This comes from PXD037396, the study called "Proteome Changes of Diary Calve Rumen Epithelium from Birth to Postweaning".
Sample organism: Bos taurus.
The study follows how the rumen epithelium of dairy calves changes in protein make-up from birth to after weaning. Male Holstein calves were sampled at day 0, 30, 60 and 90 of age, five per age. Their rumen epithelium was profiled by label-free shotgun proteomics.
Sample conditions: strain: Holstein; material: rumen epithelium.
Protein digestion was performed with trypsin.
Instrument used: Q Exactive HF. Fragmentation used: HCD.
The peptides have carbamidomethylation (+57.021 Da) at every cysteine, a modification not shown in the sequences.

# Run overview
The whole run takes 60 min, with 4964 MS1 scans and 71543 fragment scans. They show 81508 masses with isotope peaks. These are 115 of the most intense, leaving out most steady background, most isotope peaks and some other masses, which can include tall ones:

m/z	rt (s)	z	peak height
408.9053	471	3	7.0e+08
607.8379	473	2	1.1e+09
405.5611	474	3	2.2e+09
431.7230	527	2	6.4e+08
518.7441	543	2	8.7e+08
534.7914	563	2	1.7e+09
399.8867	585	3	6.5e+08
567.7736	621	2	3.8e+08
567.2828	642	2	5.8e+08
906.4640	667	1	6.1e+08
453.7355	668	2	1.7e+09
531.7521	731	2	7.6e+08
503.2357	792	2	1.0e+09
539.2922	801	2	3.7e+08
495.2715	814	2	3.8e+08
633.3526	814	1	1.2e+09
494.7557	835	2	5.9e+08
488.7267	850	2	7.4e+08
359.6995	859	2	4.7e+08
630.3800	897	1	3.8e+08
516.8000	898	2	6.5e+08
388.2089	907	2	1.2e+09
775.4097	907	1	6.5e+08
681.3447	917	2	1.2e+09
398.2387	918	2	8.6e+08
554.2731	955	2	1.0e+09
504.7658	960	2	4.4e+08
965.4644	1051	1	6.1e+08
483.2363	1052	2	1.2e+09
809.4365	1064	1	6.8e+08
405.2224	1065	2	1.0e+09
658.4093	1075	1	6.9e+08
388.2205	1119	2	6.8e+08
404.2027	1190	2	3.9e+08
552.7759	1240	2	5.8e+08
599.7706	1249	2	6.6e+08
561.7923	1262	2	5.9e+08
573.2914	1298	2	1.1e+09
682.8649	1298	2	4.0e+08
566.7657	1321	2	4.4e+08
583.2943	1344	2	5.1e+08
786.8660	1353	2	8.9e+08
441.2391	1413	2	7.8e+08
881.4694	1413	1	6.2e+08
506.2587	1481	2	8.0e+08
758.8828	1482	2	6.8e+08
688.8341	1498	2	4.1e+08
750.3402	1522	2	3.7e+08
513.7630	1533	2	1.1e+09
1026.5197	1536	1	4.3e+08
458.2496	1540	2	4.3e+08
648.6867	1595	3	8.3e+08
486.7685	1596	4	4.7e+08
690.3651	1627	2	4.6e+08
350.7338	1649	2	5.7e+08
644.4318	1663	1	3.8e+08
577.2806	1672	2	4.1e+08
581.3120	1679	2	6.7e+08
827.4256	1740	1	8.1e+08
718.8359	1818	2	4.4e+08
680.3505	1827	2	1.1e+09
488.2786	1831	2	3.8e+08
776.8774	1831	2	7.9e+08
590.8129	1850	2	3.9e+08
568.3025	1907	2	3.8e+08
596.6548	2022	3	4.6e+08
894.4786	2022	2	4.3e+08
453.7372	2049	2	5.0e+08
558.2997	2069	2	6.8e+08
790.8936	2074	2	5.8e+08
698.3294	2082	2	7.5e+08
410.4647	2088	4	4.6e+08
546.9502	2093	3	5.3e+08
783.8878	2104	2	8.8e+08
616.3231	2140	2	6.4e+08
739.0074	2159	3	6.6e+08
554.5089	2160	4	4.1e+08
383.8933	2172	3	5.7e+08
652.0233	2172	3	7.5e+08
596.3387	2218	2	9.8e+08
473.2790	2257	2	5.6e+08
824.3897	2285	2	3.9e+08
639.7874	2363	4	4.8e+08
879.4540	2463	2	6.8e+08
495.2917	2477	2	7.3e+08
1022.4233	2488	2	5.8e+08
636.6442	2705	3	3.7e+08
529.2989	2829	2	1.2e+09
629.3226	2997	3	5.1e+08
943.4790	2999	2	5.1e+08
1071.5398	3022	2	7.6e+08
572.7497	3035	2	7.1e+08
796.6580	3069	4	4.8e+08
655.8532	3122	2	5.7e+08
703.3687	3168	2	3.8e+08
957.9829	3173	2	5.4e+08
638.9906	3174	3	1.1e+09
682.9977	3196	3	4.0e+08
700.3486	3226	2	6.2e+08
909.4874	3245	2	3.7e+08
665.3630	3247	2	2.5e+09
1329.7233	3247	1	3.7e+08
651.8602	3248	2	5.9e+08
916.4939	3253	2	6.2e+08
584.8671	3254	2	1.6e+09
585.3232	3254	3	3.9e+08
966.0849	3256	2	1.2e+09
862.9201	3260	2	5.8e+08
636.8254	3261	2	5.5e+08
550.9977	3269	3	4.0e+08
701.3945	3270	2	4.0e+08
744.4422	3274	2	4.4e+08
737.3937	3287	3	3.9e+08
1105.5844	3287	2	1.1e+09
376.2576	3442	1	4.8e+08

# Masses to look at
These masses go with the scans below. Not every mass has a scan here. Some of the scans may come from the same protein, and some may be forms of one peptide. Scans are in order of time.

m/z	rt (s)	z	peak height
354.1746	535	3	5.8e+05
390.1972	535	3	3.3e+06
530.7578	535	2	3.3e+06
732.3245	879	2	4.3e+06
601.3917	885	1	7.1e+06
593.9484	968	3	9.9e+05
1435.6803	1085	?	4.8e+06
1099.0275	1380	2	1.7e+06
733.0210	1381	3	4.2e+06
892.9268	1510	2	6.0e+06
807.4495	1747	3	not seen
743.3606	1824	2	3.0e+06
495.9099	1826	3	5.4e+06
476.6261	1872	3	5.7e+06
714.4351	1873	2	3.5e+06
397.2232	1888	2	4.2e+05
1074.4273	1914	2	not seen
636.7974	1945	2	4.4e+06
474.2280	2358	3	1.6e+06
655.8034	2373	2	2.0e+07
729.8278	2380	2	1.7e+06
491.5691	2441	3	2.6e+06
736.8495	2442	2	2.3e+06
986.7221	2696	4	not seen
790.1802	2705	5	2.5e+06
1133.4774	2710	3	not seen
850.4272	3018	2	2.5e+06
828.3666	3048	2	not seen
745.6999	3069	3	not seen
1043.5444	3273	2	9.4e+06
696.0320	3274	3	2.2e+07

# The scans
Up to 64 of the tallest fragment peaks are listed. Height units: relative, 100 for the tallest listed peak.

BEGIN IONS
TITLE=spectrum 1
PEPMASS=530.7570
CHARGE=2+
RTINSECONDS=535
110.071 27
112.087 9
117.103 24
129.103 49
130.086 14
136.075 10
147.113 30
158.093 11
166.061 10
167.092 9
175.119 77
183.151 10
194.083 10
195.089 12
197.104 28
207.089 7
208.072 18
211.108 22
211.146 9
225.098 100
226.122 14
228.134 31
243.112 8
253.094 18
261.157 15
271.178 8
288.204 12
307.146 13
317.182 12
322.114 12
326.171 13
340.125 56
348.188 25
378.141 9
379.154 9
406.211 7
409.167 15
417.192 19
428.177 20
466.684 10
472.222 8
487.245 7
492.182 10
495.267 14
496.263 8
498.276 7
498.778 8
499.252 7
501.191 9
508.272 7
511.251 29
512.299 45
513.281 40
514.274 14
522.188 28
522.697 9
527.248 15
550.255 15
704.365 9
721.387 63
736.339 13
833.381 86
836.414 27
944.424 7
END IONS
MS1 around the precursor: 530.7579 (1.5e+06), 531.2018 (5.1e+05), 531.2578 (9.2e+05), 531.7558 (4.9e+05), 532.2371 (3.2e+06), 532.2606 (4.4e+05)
Assignments: y1 +K = 147.113, y2 +C = 307.146, y3 +V = 406.211, y6 +SDQ = 736.339, y7 +P = 833.381, y7(2+) = 417.192, b2 +VQ = 228.134, b5 +PSD = 527.248, y1-H2O = 129.103, y1-NH3 = 130.086, y8-NH3 = 944.424, y8-H2O(2+) = 472.222, b2-NH3 = 211.108, a5 = 499.252, internal QPSD = 428.177
ID: VQPSDQVCK (99%)
Source protein: Cystathionine beta-synthase (CBS, A0A3Q1LSY7)

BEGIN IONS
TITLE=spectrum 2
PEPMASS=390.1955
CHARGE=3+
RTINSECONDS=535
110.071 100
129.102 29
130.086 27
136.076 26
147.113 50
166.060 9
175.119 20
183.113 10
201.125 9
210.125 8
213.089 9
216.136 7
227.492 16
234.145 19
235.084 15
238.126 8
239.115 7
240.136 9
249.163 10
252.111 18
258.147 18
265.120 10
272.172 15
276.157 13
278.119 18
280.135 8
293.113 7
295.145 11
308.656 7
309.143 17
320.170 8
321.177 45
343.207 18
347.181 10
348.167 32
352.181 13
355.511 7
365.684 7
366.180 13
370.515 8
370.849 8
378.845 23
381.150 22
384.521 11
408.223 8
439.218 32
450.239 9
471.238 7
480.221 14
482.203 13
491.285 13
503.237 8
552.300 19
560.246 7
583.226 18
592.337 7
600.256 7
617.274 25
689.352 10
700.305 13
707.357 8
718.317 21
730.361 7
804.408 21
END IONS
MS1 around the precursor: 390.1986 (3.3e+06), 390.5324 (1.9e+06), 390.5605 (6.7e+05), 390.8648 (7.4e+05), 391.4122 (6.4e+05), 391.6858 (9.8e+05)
Assignments: y1 +K = 147.113, y2 +E = 276.157, y3 +Y = 439.218, y4 +I = 552.300, y5 +H = 689.352, y8(3+) +HEV = 352.181, b2 +NH = 252.111, b3 +E = 381.150, b4 +V = 480.221, b5 +H = 617.274, b5(2+) = 309.143, b6 +I = 730.361, b6(2+) = 365.684, y1-H2O = 129.102, y1-NH3 = 130.086, y2-H2O = 258.147, y7-H2O(2+) = 450.239, b2-NH3 = 235.084, b5-NH3 = 600.256, p-NH3(3+) = 384.521, internal YE-CO = 265.120, internal YE = 293.113, internal HEV-H2O = 348.167, internal HEV = 366.180, internal HEVH = 503.237, imm. H = 110.071, imm. Y = 136.076
ID: NHEVHIYEK (99%)
Source protein: Actin-related protein 2/3 complex subunit 1B (ARPC1B, Q58CQ2)

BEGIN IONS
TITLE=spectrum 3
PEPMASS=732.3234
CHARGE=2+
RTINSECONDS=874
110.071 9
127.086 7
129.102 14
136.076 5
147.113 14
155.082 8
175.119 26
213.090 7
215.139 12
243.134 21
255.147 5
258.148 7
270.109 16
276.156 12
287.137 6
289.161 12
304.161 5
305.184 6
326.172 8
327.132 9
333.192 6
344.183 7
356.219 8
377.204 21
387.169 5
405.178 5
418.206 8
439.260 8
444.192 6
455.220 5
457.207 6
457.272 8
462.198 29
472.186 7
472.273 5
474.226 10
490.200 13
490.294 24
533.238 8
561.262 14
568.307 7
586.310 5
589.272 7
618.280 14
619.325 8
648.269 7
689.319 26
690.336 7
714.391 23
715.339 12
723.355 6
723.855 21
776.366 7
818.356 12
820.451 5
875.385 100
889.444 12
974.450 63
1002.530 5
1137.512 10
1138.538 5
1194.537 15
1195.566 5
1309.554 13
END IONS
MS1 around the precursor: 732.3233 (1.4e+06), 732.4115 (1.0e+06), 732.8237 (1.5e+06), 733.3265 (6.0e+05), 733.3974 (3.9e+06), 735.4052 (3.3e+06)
Assignments: no assignments
ID: not identified

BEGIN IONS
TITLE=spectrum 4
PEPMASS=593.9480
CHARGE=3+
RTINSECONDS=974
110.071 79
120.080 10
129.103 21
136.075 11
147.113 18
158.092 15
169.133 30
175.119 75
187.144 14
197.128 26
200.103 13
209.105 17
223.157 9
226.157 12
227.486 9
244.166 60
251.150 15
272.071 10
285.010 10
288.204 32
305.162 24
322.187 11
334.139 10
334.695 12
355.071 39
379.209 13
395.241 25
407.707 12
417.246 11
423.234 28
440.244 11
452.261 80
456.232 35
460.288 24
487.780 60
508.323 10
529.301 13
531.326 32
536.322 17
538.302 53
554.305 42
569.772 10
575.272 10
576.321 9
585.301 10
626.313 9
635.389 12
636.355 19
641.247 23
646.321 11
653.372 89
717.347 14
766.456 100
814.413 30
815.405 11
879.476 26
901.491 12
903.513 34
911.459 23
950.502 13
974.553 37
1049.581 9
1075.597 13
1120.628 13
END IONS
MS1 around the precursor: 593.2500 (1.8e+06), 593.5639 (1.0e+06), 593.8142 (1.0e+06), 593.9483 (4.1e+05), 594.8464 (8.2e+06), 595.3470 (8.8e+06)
Assignments: no assignments
ID: unassigned

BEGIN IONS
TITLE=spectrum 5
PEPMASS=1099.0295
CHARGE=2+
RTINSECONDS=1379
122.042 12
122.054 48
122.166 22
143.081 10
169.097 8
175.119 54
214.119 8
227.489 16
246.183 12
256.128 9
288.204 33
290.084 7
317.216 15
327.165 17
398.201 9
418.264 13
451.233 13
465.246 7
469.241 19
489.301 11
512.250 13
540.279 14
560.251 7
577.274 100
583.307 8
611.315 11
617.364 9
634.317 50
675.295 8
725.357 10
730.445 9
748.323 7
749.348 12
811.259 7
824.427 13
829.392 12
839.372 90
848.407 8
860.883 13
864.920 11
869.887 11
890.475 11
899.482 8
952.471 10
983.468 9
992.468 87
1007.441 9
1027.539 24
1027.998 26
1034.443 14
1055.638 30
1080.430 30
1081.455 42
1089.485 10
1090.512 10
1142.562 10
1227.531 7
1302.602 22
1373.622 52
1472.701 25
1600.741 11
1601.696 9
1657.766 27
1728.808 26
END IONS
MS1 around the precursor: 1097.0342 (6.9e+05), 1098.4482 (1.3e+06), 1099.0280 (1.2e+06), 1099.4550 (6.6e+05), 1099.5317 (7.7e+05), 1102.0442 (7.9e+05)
Assignments: y2 +VK = 246.183, y3 +A = 317.216, y4 +T = 418.264, y5 +A = 489.301, y6 +Q = 617.364, y7 +L = 730.445, y8 +C = 890.475, y9 +H = 1027.539, y10 +D = 1142.562, y11 +C = 1302.602, y12 +A = 1373.622, y13 +V = 1472.701, y14 +Q = 1600.741, y15 +G = 1657.766, y15(2+) = 829.392, y16 +A = 1728.808, y16(2+) = 864.920, y19(2+) +PSA = 992.468, y20(2+) +A = 1027.998, b2 +AA = 143.081, b3 +A = 214.119, b5 +PS = 398.201, b6 +A = 469.241, b7 +A = 540.279, b9 +GQ = 725.357, b10 +V = 824.427, y19-H2O(2+) = 983.468, b6-H2O = 451.233, p-NH3(2+) = 1090.512, internal AP = 169.097, internal APS = 256.128, internal AAPS = 327.165, internal PSAAGQ = 512.250
ID: AAAPSAAGQVACDHCLQATAVK (99%)
Source protein: E3 ubiquitin/ISG15 ligase TRIM25 (TRIM25, A6QLA8)

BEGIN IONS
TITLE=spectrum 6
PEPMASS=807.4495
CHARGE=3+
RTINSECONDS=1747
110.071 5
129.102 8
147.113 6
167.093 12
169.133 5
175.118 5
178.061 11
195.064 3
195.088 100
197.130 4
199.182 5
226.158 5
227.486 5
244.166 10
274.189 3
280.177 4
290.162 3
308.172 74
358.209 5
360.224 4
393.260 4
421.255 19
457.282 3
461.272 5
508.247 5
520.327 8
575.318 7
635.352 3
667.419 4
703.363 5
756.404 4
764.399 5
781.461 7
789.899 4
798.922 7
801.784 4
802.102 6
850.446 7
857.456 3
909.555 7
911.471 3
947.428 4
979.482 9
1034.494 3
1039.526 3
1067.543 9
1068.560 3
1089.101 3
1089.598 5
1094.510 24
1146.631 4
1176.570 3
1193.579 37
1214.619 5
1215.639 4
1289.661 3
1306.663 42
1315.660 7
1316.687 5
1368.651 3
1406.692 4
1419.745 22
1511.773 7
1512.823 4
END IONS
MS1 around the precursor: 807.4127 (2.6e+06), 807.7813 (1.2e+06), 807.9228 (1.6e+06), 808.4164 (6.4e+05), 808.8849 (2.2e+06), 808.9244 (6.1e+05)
Assignments: y1 +K = 147.113, y2 +P = 244.166, y3 +N = 358.209, y4 +V = 457.282, y10 = 1067.543, y11 +F = 1214.619, y12 +T = 1315.660, y14 +PV = 1511.773, y14(2+) = 756.404, y22(2+) = 1146.631, b2 +KP = 226.158, b7 = 667.419, b8 +N = 781.461, b9 +K = 909.555, b17(2+) = 857.456, b21(2+) = 1089.101, y1-H2O = 129.102, y21-NH3(2+) = 1089.598, p-NH3(3+) = 801.784, imm. H = 110.071
ID: KPGSALLNKPVTFGSSEHLVNPK (99%)
Source protein: E3 ubiquitin/ISG15 ligase TRIM25 (TRIM25, A6QLA8)
Probable co-eluting peptide: GHIIVDEFQNTNVK/2 at m/z 807.42, with b2 = 195.088, b3 = 308.172, y3 = 360.224, b4 = 421.255, y4 = 461.272, b5 = 520.327, y5 = 575.318, b6 = 635.352, b7 = 764.399, y7 = 850.446, b8 = 911.471, y8 = 979.482, b9 = 1039.526, y9 = 1094.510, y10 = 1193.579, y11 = 1306.663, b12 = 1368.651, y12 = 1419.745

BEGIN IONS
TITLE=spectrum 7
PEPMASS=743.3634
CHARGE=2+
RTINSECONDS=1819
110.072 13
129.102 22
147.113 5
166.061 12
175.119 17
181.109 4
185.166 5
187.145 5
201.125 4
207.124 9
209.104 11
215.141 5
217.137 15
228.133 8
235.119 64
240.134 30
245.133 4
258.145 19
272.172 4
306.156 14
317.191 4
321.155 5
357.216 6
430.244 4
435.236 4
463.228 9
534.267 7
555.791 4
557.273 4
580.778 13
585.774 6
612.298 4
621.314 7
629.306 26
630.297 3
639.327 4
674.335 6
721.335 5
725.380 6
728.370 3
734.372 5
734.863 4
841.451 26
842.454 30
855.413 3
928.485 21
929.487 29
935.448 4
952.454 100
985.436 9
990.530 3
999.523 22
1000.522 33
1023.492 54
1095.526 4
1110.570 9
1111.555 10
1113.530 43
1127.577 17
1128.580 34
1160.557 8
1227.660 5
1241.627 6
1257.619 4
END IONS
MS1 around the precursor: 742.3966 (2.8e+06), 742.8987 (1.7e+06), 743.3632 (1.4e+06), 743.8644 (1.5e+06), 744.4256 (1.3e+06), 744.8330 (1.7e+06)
Assignments: y1 +R = 175.119, y5 = 639.327, y8 +PSE = 952.454, y9 +A = 1023.492, y10 +H = 1160.557, y10(2+) = 580.778, y11(2+) +P = 629.306, b4 = 463.228, b5 +A = 534.267, a2 = 201.125, a4 = 435.236, internal PHA = 306.156, imm. H = 110.072
ID: IDPHAPSEMLYGR (99%)
Source protein: Glutathione S-transferase LANCL1 (LANCL1, F1MVX2)
Probable co-eluting peptide: GSLVQASPANLEAAR/2 at m/z 742.40, with b3 = 258.145, y3 = 317.191, b4 = 357.216, y8 = 841.451, y9 = 928.485, y10 = 999.523, y11 = 1127.577

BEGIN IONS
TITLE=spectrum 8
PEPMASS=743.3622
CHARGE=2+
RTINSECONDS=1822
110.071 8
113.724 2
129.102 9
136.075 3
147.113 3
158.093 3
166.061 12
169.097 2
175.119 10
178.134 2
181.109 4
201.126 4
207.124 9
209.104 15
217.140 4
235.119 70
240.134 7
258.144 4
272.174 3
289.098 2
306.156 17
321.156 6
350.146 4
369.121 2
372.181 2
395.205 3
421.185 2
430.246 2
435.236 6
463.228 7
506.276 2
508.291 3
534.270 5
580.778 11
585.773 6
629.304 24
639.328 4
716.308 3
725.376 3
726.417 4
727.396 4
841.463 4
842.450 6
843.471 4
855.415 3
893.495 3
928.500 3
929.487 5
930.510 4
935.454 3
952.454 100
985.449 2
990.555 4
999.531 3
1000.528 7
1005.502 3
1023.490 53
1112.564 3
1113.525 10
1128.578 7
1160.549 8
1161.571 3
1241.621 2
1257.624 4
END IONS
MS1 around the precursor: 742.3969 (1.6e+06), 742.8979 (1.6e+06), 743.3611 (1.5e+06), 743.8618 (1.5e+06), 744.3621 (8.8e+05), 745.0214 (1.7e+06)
Same precursor as scan 7 and at about the same time. Recurring here: scan 7's b5, y1, y5, y8, y9, y10, y10(2+) and y11(2+).
Assignments: y1 +R = 175.119, y3 +YG = 395.205, y4 +L = 508.291, y5 +M = 639.328, y7 +SE = 855.415, y8 +P = 952.454, y9 +A = 1023.490, y10 +H = 1160.549, y10(2+) = 580.778, y11 +P = 1257.624, y11(2+) = 629.304, b4 = 463.228, b5 +A = 534.270, y1-NH3 = 158.093, a2 = 201.126, a4 = 435.236, internal AP = 169.097, internal HA-CO = 181.109, internal PH-CO = 207.124, internal HA = 209.104, internal PH = 235.119, internal PHA = 306.156, internal DPH = 350.146, internal DPHA = 421.185, imm. H = 110.071, imm. Y = 136.075
ID: IDPHAPSEMLYGR (99%)
Source protein: Glutathione S-transferase LANCL1 (LANCL1, F1MVX2)

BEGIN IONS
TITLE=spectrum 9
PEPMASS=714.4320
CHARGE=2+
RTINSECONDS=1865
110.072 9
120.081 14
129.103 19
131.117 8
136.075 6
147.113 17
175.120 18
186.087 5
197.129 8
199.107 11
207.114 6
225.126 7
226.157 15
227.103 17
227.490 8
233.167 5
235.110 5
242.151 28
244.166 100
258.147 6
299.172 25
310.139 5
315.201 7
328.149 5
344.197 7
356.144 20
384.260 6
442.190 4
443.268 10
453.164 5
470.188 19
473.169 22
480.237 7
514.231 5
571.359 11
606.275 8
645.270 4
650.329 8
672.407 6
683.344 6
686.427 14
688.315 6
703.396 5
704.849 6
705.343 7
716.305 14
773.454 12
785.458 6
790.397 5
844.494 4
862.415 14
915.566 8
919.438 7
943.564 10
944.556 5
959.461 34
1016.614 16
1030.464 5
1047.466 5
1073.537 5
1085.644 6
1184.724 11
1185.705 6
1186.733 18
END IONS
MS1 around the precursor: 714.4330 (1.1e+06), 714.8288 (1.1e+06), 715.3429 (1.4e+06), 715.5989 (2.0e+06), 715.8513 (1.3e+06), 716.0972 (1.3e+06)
Assignments: y1 +K = 147.113, y2 +P = 244.166, y6 = 686.427, y8 +TK = 915.566, y9 +T = 1016.614, y11 +GI = 1186.733, b2 +LQ = 242.151, b3 +G = 299.172, b10 = 1085.644, b11 +V = 1184.724, y1-H2O = 129.103, y2-H2O = 226.157, b2-NH3 = 225.126, internal PVF = 344.197, internal PVFV = 443.268, imm. F = 120.081
ID: LQGITTKPVFVPK (99%)
Source protein: E3 ubiquitin/ISG15 ligase TRIM25 (TRIM25, A6QLA8)

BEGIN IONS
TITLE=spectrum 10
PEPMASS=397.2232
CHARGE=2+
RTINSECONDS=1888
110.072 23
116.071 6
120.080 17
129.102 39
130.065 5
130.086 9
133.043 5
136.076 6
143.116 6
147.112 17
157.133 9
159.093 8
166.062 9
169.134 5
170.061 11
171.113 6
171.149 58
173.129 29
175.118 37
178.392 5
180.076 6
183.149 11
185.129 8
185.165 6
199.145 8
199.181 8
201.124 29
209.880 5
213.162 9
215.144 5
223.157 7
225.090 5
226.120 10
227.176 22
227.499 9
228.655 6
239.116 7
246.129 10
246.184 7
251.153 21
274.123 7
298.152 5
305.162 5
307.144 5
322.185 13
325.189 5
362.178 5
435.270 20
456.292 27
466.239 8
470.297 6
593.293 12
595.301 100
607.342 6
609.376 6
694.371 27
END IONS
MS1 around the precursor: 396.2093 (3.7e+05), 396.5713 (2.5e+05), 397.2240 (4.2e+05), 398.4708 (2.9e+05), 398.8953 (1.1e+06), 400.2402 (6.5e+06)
Assignments: no assignments
ID: no reliable match

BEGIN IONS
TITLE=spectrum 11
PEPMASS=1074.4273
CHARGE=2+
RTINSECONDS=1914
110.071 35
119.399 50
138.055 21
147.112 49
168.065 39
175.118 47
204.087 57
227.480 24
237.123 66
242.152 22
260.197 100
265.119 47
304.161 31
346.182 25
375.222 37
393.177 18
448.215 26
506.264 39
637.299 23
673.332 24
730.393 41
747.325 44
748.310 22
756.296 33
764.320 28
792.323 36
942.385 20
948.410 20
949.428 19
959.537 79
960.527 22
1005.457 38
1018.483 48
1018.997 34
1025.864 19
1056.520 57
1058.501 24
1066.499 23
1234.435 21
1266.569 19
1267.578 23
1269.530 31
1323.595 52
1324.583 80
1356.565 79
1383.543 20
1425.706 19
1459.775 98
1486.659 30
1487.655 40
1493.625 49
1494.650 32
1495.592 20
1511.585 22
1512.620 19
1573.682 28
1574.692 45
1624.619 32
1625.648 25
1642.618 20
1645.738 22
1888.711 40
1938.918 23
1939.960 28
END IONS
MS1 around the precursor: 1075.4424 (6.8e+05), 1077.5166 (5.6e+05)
Assignments: y1 +K = 147.112, y2 +I = 260.197, y3 +D = 375.222, y4 +M = 506.264, y5 +M = 637.299, y10 = 1269.530, y11 +S = 1356.565, y12 +H = 1493.625, y12(2+) = 747.325, y16(2+) = 942.385, b2 +TY = 265.119, b4 +AG = 393.177, b7 +MMH = 792.323, b13 = 1511.585, b13(2+) = 756.296, b14 +M = 1642.618, b16 +MD = 1888.711, y8-NH3 = 1005.457, b14-H2O = 1624.619, a2 = 237.123, a7 = 764.320, imm. H = 110.071
ID: TYAGMMHSSCQQEMMDIK (90%)
Source protein: Acyl-protein thioesterase 1 (LYPLA1, Q3MHR0)

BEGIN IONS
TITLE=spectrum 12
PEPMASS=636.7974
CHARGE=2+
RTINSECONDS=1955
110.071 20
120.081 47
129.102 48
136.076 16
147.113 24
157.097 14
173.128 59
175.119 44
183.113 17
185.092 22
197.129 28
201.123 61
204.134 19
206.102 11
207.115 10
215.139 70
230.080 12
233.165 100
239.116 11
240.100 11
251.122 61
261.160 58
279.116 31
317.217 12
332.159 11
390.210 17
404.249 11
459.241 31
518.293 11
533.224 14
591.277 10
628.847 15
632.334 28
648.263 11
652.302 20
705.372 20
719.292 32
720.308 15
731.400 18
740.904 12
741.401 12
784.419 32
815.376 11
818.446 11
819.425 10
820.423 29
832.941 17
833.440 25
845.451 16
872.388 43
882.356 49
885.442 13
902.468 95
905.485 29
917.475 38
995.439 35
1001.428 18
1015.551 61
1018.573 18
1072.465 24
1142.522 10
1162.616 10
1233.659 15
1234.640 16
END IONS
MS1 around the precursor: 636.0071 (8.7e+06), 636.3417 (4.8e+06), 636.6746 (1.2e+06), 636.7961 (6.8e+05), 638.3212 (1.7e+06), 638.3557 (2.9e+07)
Assignments: y1 +R = 175.119, y4 +SAG = 390.210, y6 +FD = 652.302, y7 +Y = 815.376, y8 +G = 872.388, y9 +E = 1001.428, y10 +A = 1072.465, b2 +SL = 201.123, b2-H2O = 183.113, a2 = 173.128, imm. F = 120.081, imm. Y = 136.076
ID: SLAEGYFDSAGR (99%)
Source protein: Glutathione S-transferase LANCL1 (LANCL1, F1MVX2)

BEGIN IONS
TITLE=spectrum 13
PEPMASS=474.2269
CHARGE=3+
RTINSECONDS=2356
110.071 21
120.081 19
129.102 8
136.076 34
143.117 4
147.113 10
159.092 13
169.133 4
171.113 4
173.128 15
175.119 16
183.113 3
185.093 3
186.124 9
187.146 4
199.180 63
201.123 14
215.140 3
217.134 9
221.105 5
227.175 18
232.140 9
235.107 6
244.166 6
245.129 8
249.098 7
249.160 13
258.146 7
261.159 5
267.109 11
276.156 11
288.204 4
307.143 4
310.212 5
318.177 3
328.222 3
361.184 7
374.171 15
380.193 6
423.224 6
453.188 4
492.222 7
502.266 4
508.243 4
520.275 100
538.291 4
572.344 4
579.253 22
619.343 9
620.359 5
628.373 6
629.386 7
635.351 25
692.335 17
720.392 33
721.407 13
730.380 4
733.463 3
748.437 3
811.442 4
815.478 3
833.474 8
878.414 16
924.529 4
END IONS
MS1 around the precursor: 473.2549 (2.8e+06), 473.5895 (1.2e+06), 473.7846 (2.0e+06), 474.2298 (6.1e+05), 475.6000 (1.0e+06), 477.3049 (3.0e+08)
Assignments: y1 +R = 175.119, y2 +G = 232.140, y3 +E = 361.184, y4 +M = 492.222, y5 +S = 579.253, y6 +L = 692.335, y7 +W = 878.414, y8(2+) +H = 508.243, a2 = 249.160, internal LEH = 380.193, internal EHW = 453.188, imm. H = 110.071, imm. Y = 136.076, imm. W = 159.092
ID: YLEHWLSMEGR (99%)
Source protein: Phosphoenolpyruvate carboxykinase [GTP], mitochondrial (PCK2, F1MDS3)

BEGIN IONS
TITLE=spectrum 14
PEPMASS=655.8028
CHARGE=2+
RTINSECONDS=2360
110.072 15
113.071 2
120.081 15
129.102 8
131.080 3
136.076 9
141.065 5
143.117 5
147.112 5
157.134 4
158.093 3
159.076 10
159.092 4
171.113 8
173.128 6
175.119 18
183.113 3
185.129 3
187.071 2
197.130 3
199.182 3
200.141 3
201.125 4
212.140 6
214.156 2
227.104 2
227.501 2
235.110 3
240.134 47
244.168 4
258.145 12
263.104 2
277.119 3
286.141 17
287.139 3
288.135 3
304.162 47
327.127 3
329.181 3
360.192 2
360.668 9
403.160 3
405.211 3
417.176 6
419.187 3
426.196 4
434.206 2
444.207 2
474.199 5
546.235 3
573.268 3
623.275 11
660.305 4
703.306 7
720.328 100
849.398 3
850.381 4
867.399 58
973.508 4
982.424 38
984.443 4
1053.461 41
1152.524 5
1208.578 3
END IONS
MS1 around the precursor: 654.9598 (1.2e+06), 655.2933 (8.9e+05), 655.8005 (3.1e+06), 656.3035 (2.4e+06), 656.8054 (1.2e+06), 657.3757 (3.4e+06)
Assignments: y1 +R = 175.119, y2 +E = 304.162, y3 +D = 419.187, y5 +GF = 623.275, y6 +P = 720.328, y6(2+) = 360.668, y7 +F = 867.399, y7(2+) = 434.206, y8 +D = 982.424, y9 +A = 1053.461, y10 +V = 1152.524, b2 +GT = 159.076, b3 +V = 258.145, b4 +A = 329.181, b5 +D = 444.207, y1-NH3 = 158.093, y6-NH3 = 703.306, y7-NH3 = 850.381, b2-H2O = 141.065, b3-H2O = 240.134, b5-H2O = 426.196, b6-H2O = 573.268, a2 = 131.080, internal VA-CO = 143.117, internal VA = 171.113, internal TV-CO = 173.128, internal TV-H2O = 183.113, internal AD = 187.071, internal TV = 201.125, internal DF = 263.104, internal VAD = 286.141, internal DFPG = 417.176, imm. F = 120.081
ID: GTVADFPGFDER (99%)
Source protein: Annexin A5 (ANXA5, P81287)

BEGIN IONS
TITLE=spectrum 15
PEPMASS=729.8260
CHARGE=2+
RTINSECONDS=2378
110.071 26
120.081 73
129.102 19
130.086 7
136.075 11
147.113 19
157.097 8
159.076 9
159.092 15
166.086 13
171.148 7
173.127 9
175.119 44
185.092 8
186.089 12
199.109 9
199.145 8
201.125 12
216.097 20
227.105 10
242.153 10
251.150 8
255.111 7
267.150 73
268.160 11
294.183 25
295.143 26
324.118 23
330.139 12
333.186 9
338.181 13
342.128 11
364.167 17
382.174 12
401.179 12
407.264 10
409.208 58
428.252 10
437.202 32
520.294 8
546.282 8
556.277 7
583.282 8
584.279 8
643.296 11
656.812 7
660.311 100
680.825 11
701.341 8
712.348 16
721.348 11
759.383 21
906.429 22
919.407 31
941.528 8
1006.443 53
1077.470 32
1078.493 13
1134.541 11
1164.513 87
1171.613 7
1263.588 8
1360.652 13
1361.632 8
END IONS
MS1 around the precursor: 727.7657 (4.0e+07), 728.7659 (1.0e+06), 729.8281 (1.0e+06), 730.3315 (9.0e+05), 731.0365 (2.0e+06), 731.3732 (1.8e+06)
Assignments: y1 +R = 175.119, y5 = 660.311, y6 +V = 759.383, y7 +C = 919.407, y8 +S = 1006.443, y9 +A = 1077.470, y10 +S = 1164.513, b2 +FF = 295.143, b3 +S = 382.174, b3-H2O = 364.167, a2 = 267.150, internal SA = 159.076, imm. F = 120.081
ID: FFSASCVPCIDR (99%)
Source protein: Lactotransferrin (LTF, P24627)

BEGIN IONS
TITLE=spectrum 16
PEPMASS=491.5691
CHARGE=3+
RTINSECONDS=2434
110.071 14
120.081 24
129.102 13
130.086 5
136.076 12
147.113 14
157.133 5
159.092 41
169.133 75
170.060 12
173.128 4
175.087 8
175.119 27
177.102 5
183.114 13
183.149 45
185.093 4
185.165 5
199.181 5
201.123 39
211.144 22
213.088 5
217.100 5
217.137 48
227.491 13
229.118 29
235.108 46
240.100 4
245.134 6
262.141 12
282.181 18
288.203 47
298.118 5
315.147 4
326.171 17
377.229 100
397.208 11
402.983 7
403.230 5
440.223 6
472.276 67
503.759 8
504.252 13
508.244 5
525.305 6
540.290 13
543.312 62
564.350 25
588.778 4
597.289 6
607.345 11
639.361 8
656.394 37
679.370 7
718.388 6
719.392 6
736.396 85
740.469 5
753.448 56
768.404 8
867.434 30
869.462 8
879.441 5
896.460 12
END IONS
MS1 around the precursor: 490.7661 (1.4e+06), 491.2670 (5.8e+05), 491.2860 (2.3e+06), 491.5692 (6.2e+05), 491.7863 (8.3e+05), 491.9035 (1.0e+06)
Assignments: y1 +R = 175.119, y2 +I = 288.203, y3 +D = 403.230, y4 +H = 540.290, y5 +V = 639.361, y6 +E = 768.404, y7 +Q = 896.460, y7-NH3 = 879.441, y7-NH3(2+) = 440.223, y8-H2O(2+) = 503.759, y8-NH3(2+) = 504.252, y9-NH3(2+) = 597.289, a2 = 235.108, imm. H = 110.071, imm. F = 120.081, imm. W = 159.092
ID: DFWQQEVHDIR (99%)
Source protein: Phosphoenolpyruvate carboxykinase [GTP], mitochondrial (PCK2, F1MDS3)

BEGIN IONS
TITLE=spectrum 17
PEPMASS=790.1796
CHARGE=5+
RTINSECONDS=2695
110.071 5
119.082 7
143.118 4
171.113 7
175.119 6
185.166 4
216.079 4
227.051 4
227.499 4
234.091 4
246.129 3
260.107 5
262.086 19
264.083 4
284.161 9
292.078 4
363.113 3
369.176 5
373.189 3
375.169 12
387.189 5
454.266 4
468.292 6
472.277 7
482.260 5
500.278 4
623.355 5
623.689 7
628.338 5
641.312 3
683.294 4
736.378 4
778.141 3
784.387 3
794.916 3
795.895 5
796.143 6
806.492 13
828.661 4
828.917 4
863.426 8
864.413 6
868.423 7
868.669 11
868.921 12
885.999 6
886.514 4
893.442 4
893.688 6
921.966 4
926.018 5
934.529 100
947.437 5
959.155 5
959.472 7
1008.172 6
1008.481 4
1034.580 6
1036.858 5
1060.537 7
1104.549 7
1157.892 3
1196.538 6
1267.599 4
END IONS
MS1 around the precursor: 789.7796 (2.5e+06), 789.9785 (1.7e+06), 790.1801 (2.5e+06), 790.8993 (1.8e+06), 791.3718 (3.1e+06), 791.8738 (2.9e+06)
Assignments: y1 +R = 175.119, y4 +PPV = 468.292, y7 +PLQ = 806.492, y8(2+) +H = 472.277, y14(2+) = 794.916, y19(3+) = 736.378, y26(3+) = 1036.858, y27(3+) +A = 1060.537, b2 +TC = 262.086, b3 +L = 375.169, a2 = 234.091, imm. H = 110.071
ID: TCLVCMASFCQEHLRPHLDSPAFQDHPLQPPVR with an M+3 precursor (85%)
Source protein: E3 ubiquitin/ISG15 ligase TRIM25 (TRIM25, A6QLA8)

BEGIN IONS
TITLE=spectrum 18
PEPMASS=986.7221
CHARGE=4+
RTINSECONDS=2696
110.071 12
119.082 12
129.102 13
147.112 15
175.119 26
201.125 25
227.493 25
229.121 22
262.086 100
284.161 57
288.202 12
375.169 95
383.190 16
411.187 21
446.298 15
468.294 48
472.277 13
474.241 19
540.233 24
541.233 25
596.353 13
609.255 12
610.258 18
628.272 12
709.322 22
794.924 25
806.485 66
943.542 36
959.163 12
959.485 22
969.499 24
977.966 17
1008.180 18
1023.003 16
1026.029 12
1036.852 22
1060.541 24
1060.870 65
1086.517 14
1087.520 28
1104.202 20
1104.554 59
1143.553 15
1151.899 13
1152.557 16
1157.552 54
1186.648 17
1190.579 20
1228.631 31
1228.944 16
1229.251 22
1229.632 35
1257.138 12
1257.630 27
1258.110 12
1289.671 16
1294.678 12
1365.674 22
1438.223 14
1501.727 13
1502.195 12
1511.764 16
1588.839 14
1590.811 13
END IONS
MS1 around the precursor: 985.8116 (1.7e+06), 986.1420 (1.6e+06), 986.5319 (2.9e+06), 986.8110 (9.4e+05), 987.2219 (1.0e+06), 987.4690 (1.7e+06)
Assignments: y1 +R = 175.119, y4 +PPV = 468.294, y5 +Q = 596.353, y7 +PL = 806.485, y8 +H = 943.542, y8(2+) = 472.277, y10 +QD = 1186.648, y14 = 1588.839, y14(2+) = 794.924, y18(2+) = 1026.029, y26(3+) = 1036.852, y27(3+) +A = 1060.541, y28(3+) +M = 1104.202, y29(3+) +C = 1157.552, y30(3+) +V = 1190.579, b2 +TC = 262.086, b3 +L = 375.169, b4 +V = 474.241, internal LD-CO = 201.125, internal LD = 229.121, imm. H = 110.071, y27(3+) 13C = 1060.870
ID: TCLVCMASFCQEHLRPHLDSPAFQDHPLQPPVR (90%)
Source protein: E3 ubiquitin/ISG15 ligase TRIM25 (TRIM25, A6QLA8)

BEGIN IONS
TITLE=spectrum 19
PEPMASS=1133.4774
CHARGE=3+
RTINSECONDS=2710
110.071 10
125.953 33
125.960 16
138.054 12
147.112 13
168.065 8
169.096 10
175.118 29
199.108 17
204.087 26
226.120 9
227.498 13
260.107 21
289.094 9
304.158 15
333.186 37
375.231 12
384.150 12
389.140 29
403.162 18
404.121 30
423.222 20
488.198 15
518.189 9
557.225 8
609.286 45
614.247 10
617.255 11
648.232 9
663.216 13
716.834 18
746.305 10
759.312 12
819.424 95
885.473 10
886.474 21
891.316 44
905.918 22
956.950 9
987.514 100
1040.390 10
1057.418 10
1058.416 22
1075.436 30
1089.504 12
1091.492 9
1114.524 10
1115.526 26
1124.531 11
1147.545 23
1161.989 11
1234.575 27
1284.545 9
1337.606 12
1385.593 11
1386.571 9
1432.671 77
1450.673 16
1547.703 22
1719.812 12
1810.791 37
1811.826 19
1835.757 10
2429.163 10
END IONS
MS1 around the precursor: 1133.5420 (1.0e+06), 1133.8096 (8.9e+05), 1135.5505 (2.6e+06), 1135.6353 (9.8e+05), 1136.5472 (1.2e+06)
Assignments: no assignments
ID: none found

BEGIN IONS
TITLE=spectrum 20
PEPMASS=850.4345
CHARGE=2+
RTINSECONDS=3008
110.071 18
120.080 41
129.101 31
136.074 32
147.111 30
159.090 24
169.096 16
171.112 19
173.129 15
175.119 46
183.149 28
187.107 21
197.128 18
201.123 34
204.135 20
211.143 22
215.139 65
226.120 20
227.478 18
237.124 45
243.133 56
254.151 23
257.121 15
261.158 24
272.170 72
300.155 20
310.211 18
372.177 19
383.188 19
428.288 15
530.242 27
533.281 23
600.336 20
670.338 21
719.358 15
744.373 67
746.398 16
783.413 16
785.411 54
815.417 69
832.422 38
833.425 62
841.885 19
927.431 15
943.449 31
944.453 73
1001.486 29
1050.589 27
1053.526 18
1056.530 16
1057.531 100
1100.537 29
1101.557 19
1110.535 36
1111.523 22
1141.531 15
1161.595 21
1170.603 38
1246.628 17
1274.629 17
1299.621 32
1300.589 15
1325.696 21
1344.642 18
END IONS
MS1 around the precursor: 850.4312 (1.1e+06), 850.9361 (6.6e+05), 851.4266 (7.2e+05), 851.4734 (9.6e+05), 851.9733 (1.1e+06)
Assignments: y1 +K = 147.111, y2 +G = 204.135, y8 = 746.398, y11 +SGY = 1053.526, y12 +G = 1110.535, y14 +SF = 1344.642, b2 +EI = 243.133, y1-H2O = 129.101, y2-NH3 = 187.107, a2 = 215.139, imm. F = 120.080, imm. Y = 136.074
ID: EIISFGSGYGGN(+0.98)SLLGK (70%)
Source protein: Phosphoenolpyruvate carboxykinase [GTP], mitochondrial (PCK2, F1MDS3), if the peptide is right

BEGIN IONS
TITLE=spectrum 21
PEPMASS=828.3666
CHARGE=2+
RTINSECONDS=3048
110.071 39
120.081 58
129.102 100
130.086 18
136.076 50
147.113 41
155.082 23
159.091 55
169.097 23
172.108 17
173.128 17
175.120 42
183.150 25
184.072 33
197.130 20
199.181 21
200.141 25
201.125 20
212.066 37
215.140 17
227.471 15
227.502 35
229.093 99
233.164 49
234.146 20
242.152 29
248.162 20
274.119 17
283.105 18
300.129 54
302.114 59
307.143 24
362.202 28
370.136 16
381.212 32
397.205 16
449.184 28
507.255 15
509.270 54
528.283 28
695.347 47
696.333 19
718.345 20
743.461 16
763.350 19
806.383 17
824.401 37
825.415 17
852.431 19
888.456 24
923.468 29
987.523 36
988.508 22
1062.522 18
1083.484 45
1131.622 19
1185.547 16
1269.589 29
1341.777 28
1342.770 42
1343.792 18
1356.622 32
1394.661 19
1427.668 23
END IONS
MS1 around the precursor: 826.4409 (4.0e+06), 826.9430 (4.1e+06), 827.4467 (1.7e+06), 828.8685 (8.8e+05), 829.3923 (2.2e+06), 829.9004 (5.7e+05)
Assignments: y1 +K = 147.113, y2 +T = 248.162, y3 +N = 362.202, y4 +F = 509.270, y5 +W = 695.347, y6 +E = 824.401, y7 +V = 923.468, y8 +C = 1083.484, y9 +W = 1269.589, y10 +S = 1356.622, y11 +A = 1427.668, b2 +NN = 229.093, b3 +A = 300.129, y1-H2O = 129.102, y1-NH3 = 130.086, y6-H2O = 806.383, b2-NH3 = 212.066, b3-NH3 = 283.105, b4-NH3 = 370.136, imm. F = 120.081, imm. W = 159.091
ID: NNASWCVEWFNTK (99%)
Source protein: E3 ubiquitin/ISG15 ligase TRIM25 (TRIM25, A6QLA8)

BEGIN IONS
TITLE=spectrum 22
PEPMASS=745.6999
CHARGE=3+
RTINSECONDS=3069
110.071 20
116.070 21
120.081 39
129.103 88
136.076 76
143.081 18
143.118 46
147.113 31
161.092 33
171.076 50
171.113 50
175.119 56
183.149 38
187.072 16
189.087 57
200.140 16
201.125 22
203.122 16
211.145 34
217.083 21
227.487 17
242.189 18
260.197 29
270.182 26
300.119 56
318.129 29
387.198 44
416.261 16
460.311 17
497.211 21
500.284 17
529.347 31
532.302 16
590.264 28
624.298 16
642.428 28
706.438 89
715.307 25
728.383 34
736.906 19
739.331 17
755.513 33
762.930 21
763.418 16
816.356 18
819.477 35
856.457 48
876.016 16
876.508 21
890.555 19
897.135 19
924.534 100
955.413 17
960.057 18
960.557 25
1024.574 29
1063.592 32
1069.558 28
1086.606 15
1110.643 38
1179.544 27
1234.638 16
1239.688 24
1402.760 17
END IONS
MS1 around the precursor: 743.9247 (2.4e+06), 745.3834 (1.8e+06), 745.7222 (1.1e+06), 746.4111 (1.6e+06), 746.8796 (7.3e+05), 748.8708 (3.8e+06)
Assignments: y1 +R = 175.119, y3 +QI = 416.261, y4 +L = 529.347, y5 +L = 642.428, y6 +L = 755.513, y9 +DSE = 1086.606, b7 = 715.307, b8 +T = 816.356, imm. F = 120.081
ID: GRDPSSDTFGEDSELLLQIR (90%)
Source protein: SUMO-activating enzyme subunit 1 (SAE1, A2VE14)

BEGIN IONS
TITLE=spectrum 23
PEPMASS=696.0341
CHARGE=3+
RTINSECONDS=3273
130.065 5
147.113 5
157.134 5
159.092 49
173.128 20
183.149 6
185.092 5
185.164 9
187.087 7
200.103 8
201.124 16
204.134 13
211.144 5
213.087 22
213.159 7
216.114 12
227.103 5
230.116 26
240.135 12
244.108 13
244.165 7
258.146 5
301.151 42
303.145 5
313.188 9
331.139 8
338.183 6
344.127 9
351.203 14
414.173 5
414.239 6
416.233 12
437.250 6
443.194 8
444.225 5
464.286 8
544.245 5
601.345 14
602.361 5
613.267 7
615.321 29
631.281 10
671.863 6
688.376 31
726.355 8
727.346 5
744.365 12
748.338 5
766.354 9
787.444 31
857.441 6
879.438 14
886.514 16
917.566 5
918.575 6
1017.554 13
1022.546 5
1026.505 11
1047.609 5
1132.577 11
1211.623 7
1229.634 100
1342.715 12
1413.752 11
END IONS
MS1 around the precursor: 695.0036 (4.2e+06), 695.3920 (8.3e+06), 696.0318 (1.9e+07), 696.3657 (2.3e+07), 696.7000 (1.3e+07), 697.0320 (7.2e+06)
Assignments: y1 +K = 147.113, y2 +G = 204.134, y3 +F = 351.203, y4 +L = 464.286, y5 +H = 601.345, y6 +S = 688.376, y7 +V = 787.444, y8 +V = 886.514, y9 +M = 1017.554, y10 +D = 1132.577, y11 +P = 1229.634, y11(2+) = 615.321, y12 +L = 1342.715, y12(2+) = 671.863, y13 +A = 1413.752, b2 +IS = 201.124, b3 +G = 258.146, b4 +W = 444.225, b7 +TQA = 744.365, y11-H2O = 1211.623, b3-H2O = 240.135, b7-H2O = 726.355, b7-NH3 = 727.346, a2 = 173.128, internal LP-CO = 183.149, internal PD-CO = 185.092, internal QA = 200.103, internal LP = 211.144, internal PD = 213.087, internal GW-CO = 216.114, internal TQ = 230.116, internal GW = 244.108, internal TQA = 301.151, internal QAL = 313.188, internal SGW = 331.139, internal SHL = 338.183, internal PDM = 344.127, internal VSHL = 437.250, internal PDMV = 443.194, imm. W = 159.092
ID: ISGWTQALPDMVVSHLFGK (99%)
Source protein: Protein NDRG1 (NDRG1, Q3SYX0)

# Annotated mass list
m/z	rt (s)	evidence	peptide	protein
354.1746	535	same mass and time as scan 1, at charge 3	VQPSDQVCK	CBS
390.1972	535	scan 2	NHEVHIYEK	ARPC1B
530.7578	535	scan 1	VQPSDQVCK	CBS
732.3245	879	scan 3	not assigned	-
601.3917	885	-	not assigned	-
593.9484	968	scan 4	not assigned	-
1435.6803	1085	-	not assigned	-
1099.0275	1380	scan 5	AAAPSAAGQVACDHCLQATAVK	TRIM25
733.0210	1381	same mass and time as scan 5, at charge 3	AAAPSAAGQVACDHCLQATAVK	TRIM25
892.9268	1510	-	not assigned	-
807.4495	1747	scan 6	KPGSALLNKPVTFGSSEHLVNPK	TRIM25
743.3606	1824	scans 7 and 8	IDPHAPSEMLYGR	LANCL1
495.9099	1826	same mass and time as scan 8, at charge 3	IDPHAPSEMLYGR	LANCL1
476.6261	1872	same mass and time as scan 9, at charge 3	LQGITTKPVFVPK	TRIM25
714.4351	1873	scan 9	LQGITTKPVFVPK	TRIM25
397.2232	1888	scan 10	not assigned	-
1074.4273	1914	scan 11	TYAGMMHSSCQQEMMDIK	LYPLA1
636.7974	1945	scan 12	SLAEGYFDSAGR	LANCL1
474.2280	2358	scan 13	YLEHWLSMEGR	PCK2
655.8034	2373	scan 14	GTVADFPGFDER	ANXA5
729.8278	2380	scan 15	FFSASCVPCIDR	LTF
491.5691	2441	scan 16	DFWQQEVHDIR	PCK2
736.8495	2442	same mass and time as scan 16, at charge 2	DFWQQEVHDIR	PCK2
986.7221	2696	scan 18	TCLVCMASFCQEHLRPHLDSPAFQDHPLQPPVR	TRIM25
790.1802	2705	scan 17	TCLVCMASFCQEHLRPHLDSPAFQDHPLQPPVR with an M+3 precursor	TRIM25
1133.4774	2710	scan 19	not assigned	-
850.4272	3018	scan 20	EIISFGSGYGGN(+0.98)SLLGK (uncertain)	PCK2, if the peptide is right
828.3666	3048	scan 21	NNASWCVEWFNTK	TRIM25
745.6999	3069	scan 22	GRDPSSDTFGEDSELLLQIR	SAE1
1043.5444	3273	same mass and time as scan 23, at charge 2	ISGWTQALPDMVVSHLFGK	NDRG1
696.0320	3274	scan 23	ISGWTQALPDMVVSHLFGK	NDRG1

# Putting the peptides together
- Scans 5, 6, 9, 17, 18 and 21: 5 peptides of E3 ubiquitin/ISG15 ligase TRIM25 (TRIM25, A6QLA8). These scans cover residues 97-151, 315-327, 395-417 and 546-558 of its 631 residues.
- Scans 7, 8 and 12: 2 peptides of Glutathione S-transferase LANCL1 (LANCL1, F1MVX2). These scans cover residues 16-27 and 143-155 of its 399 residues.
- Scans 13 and 16: 2 peptides of Phosphoenolpyruvate carboxykinase [GTP], mitochondrial (PCK2, F1MDS3). These scans cover residues 511-521 and 601-611 of its 640 residues. Scan 20 may belong here too.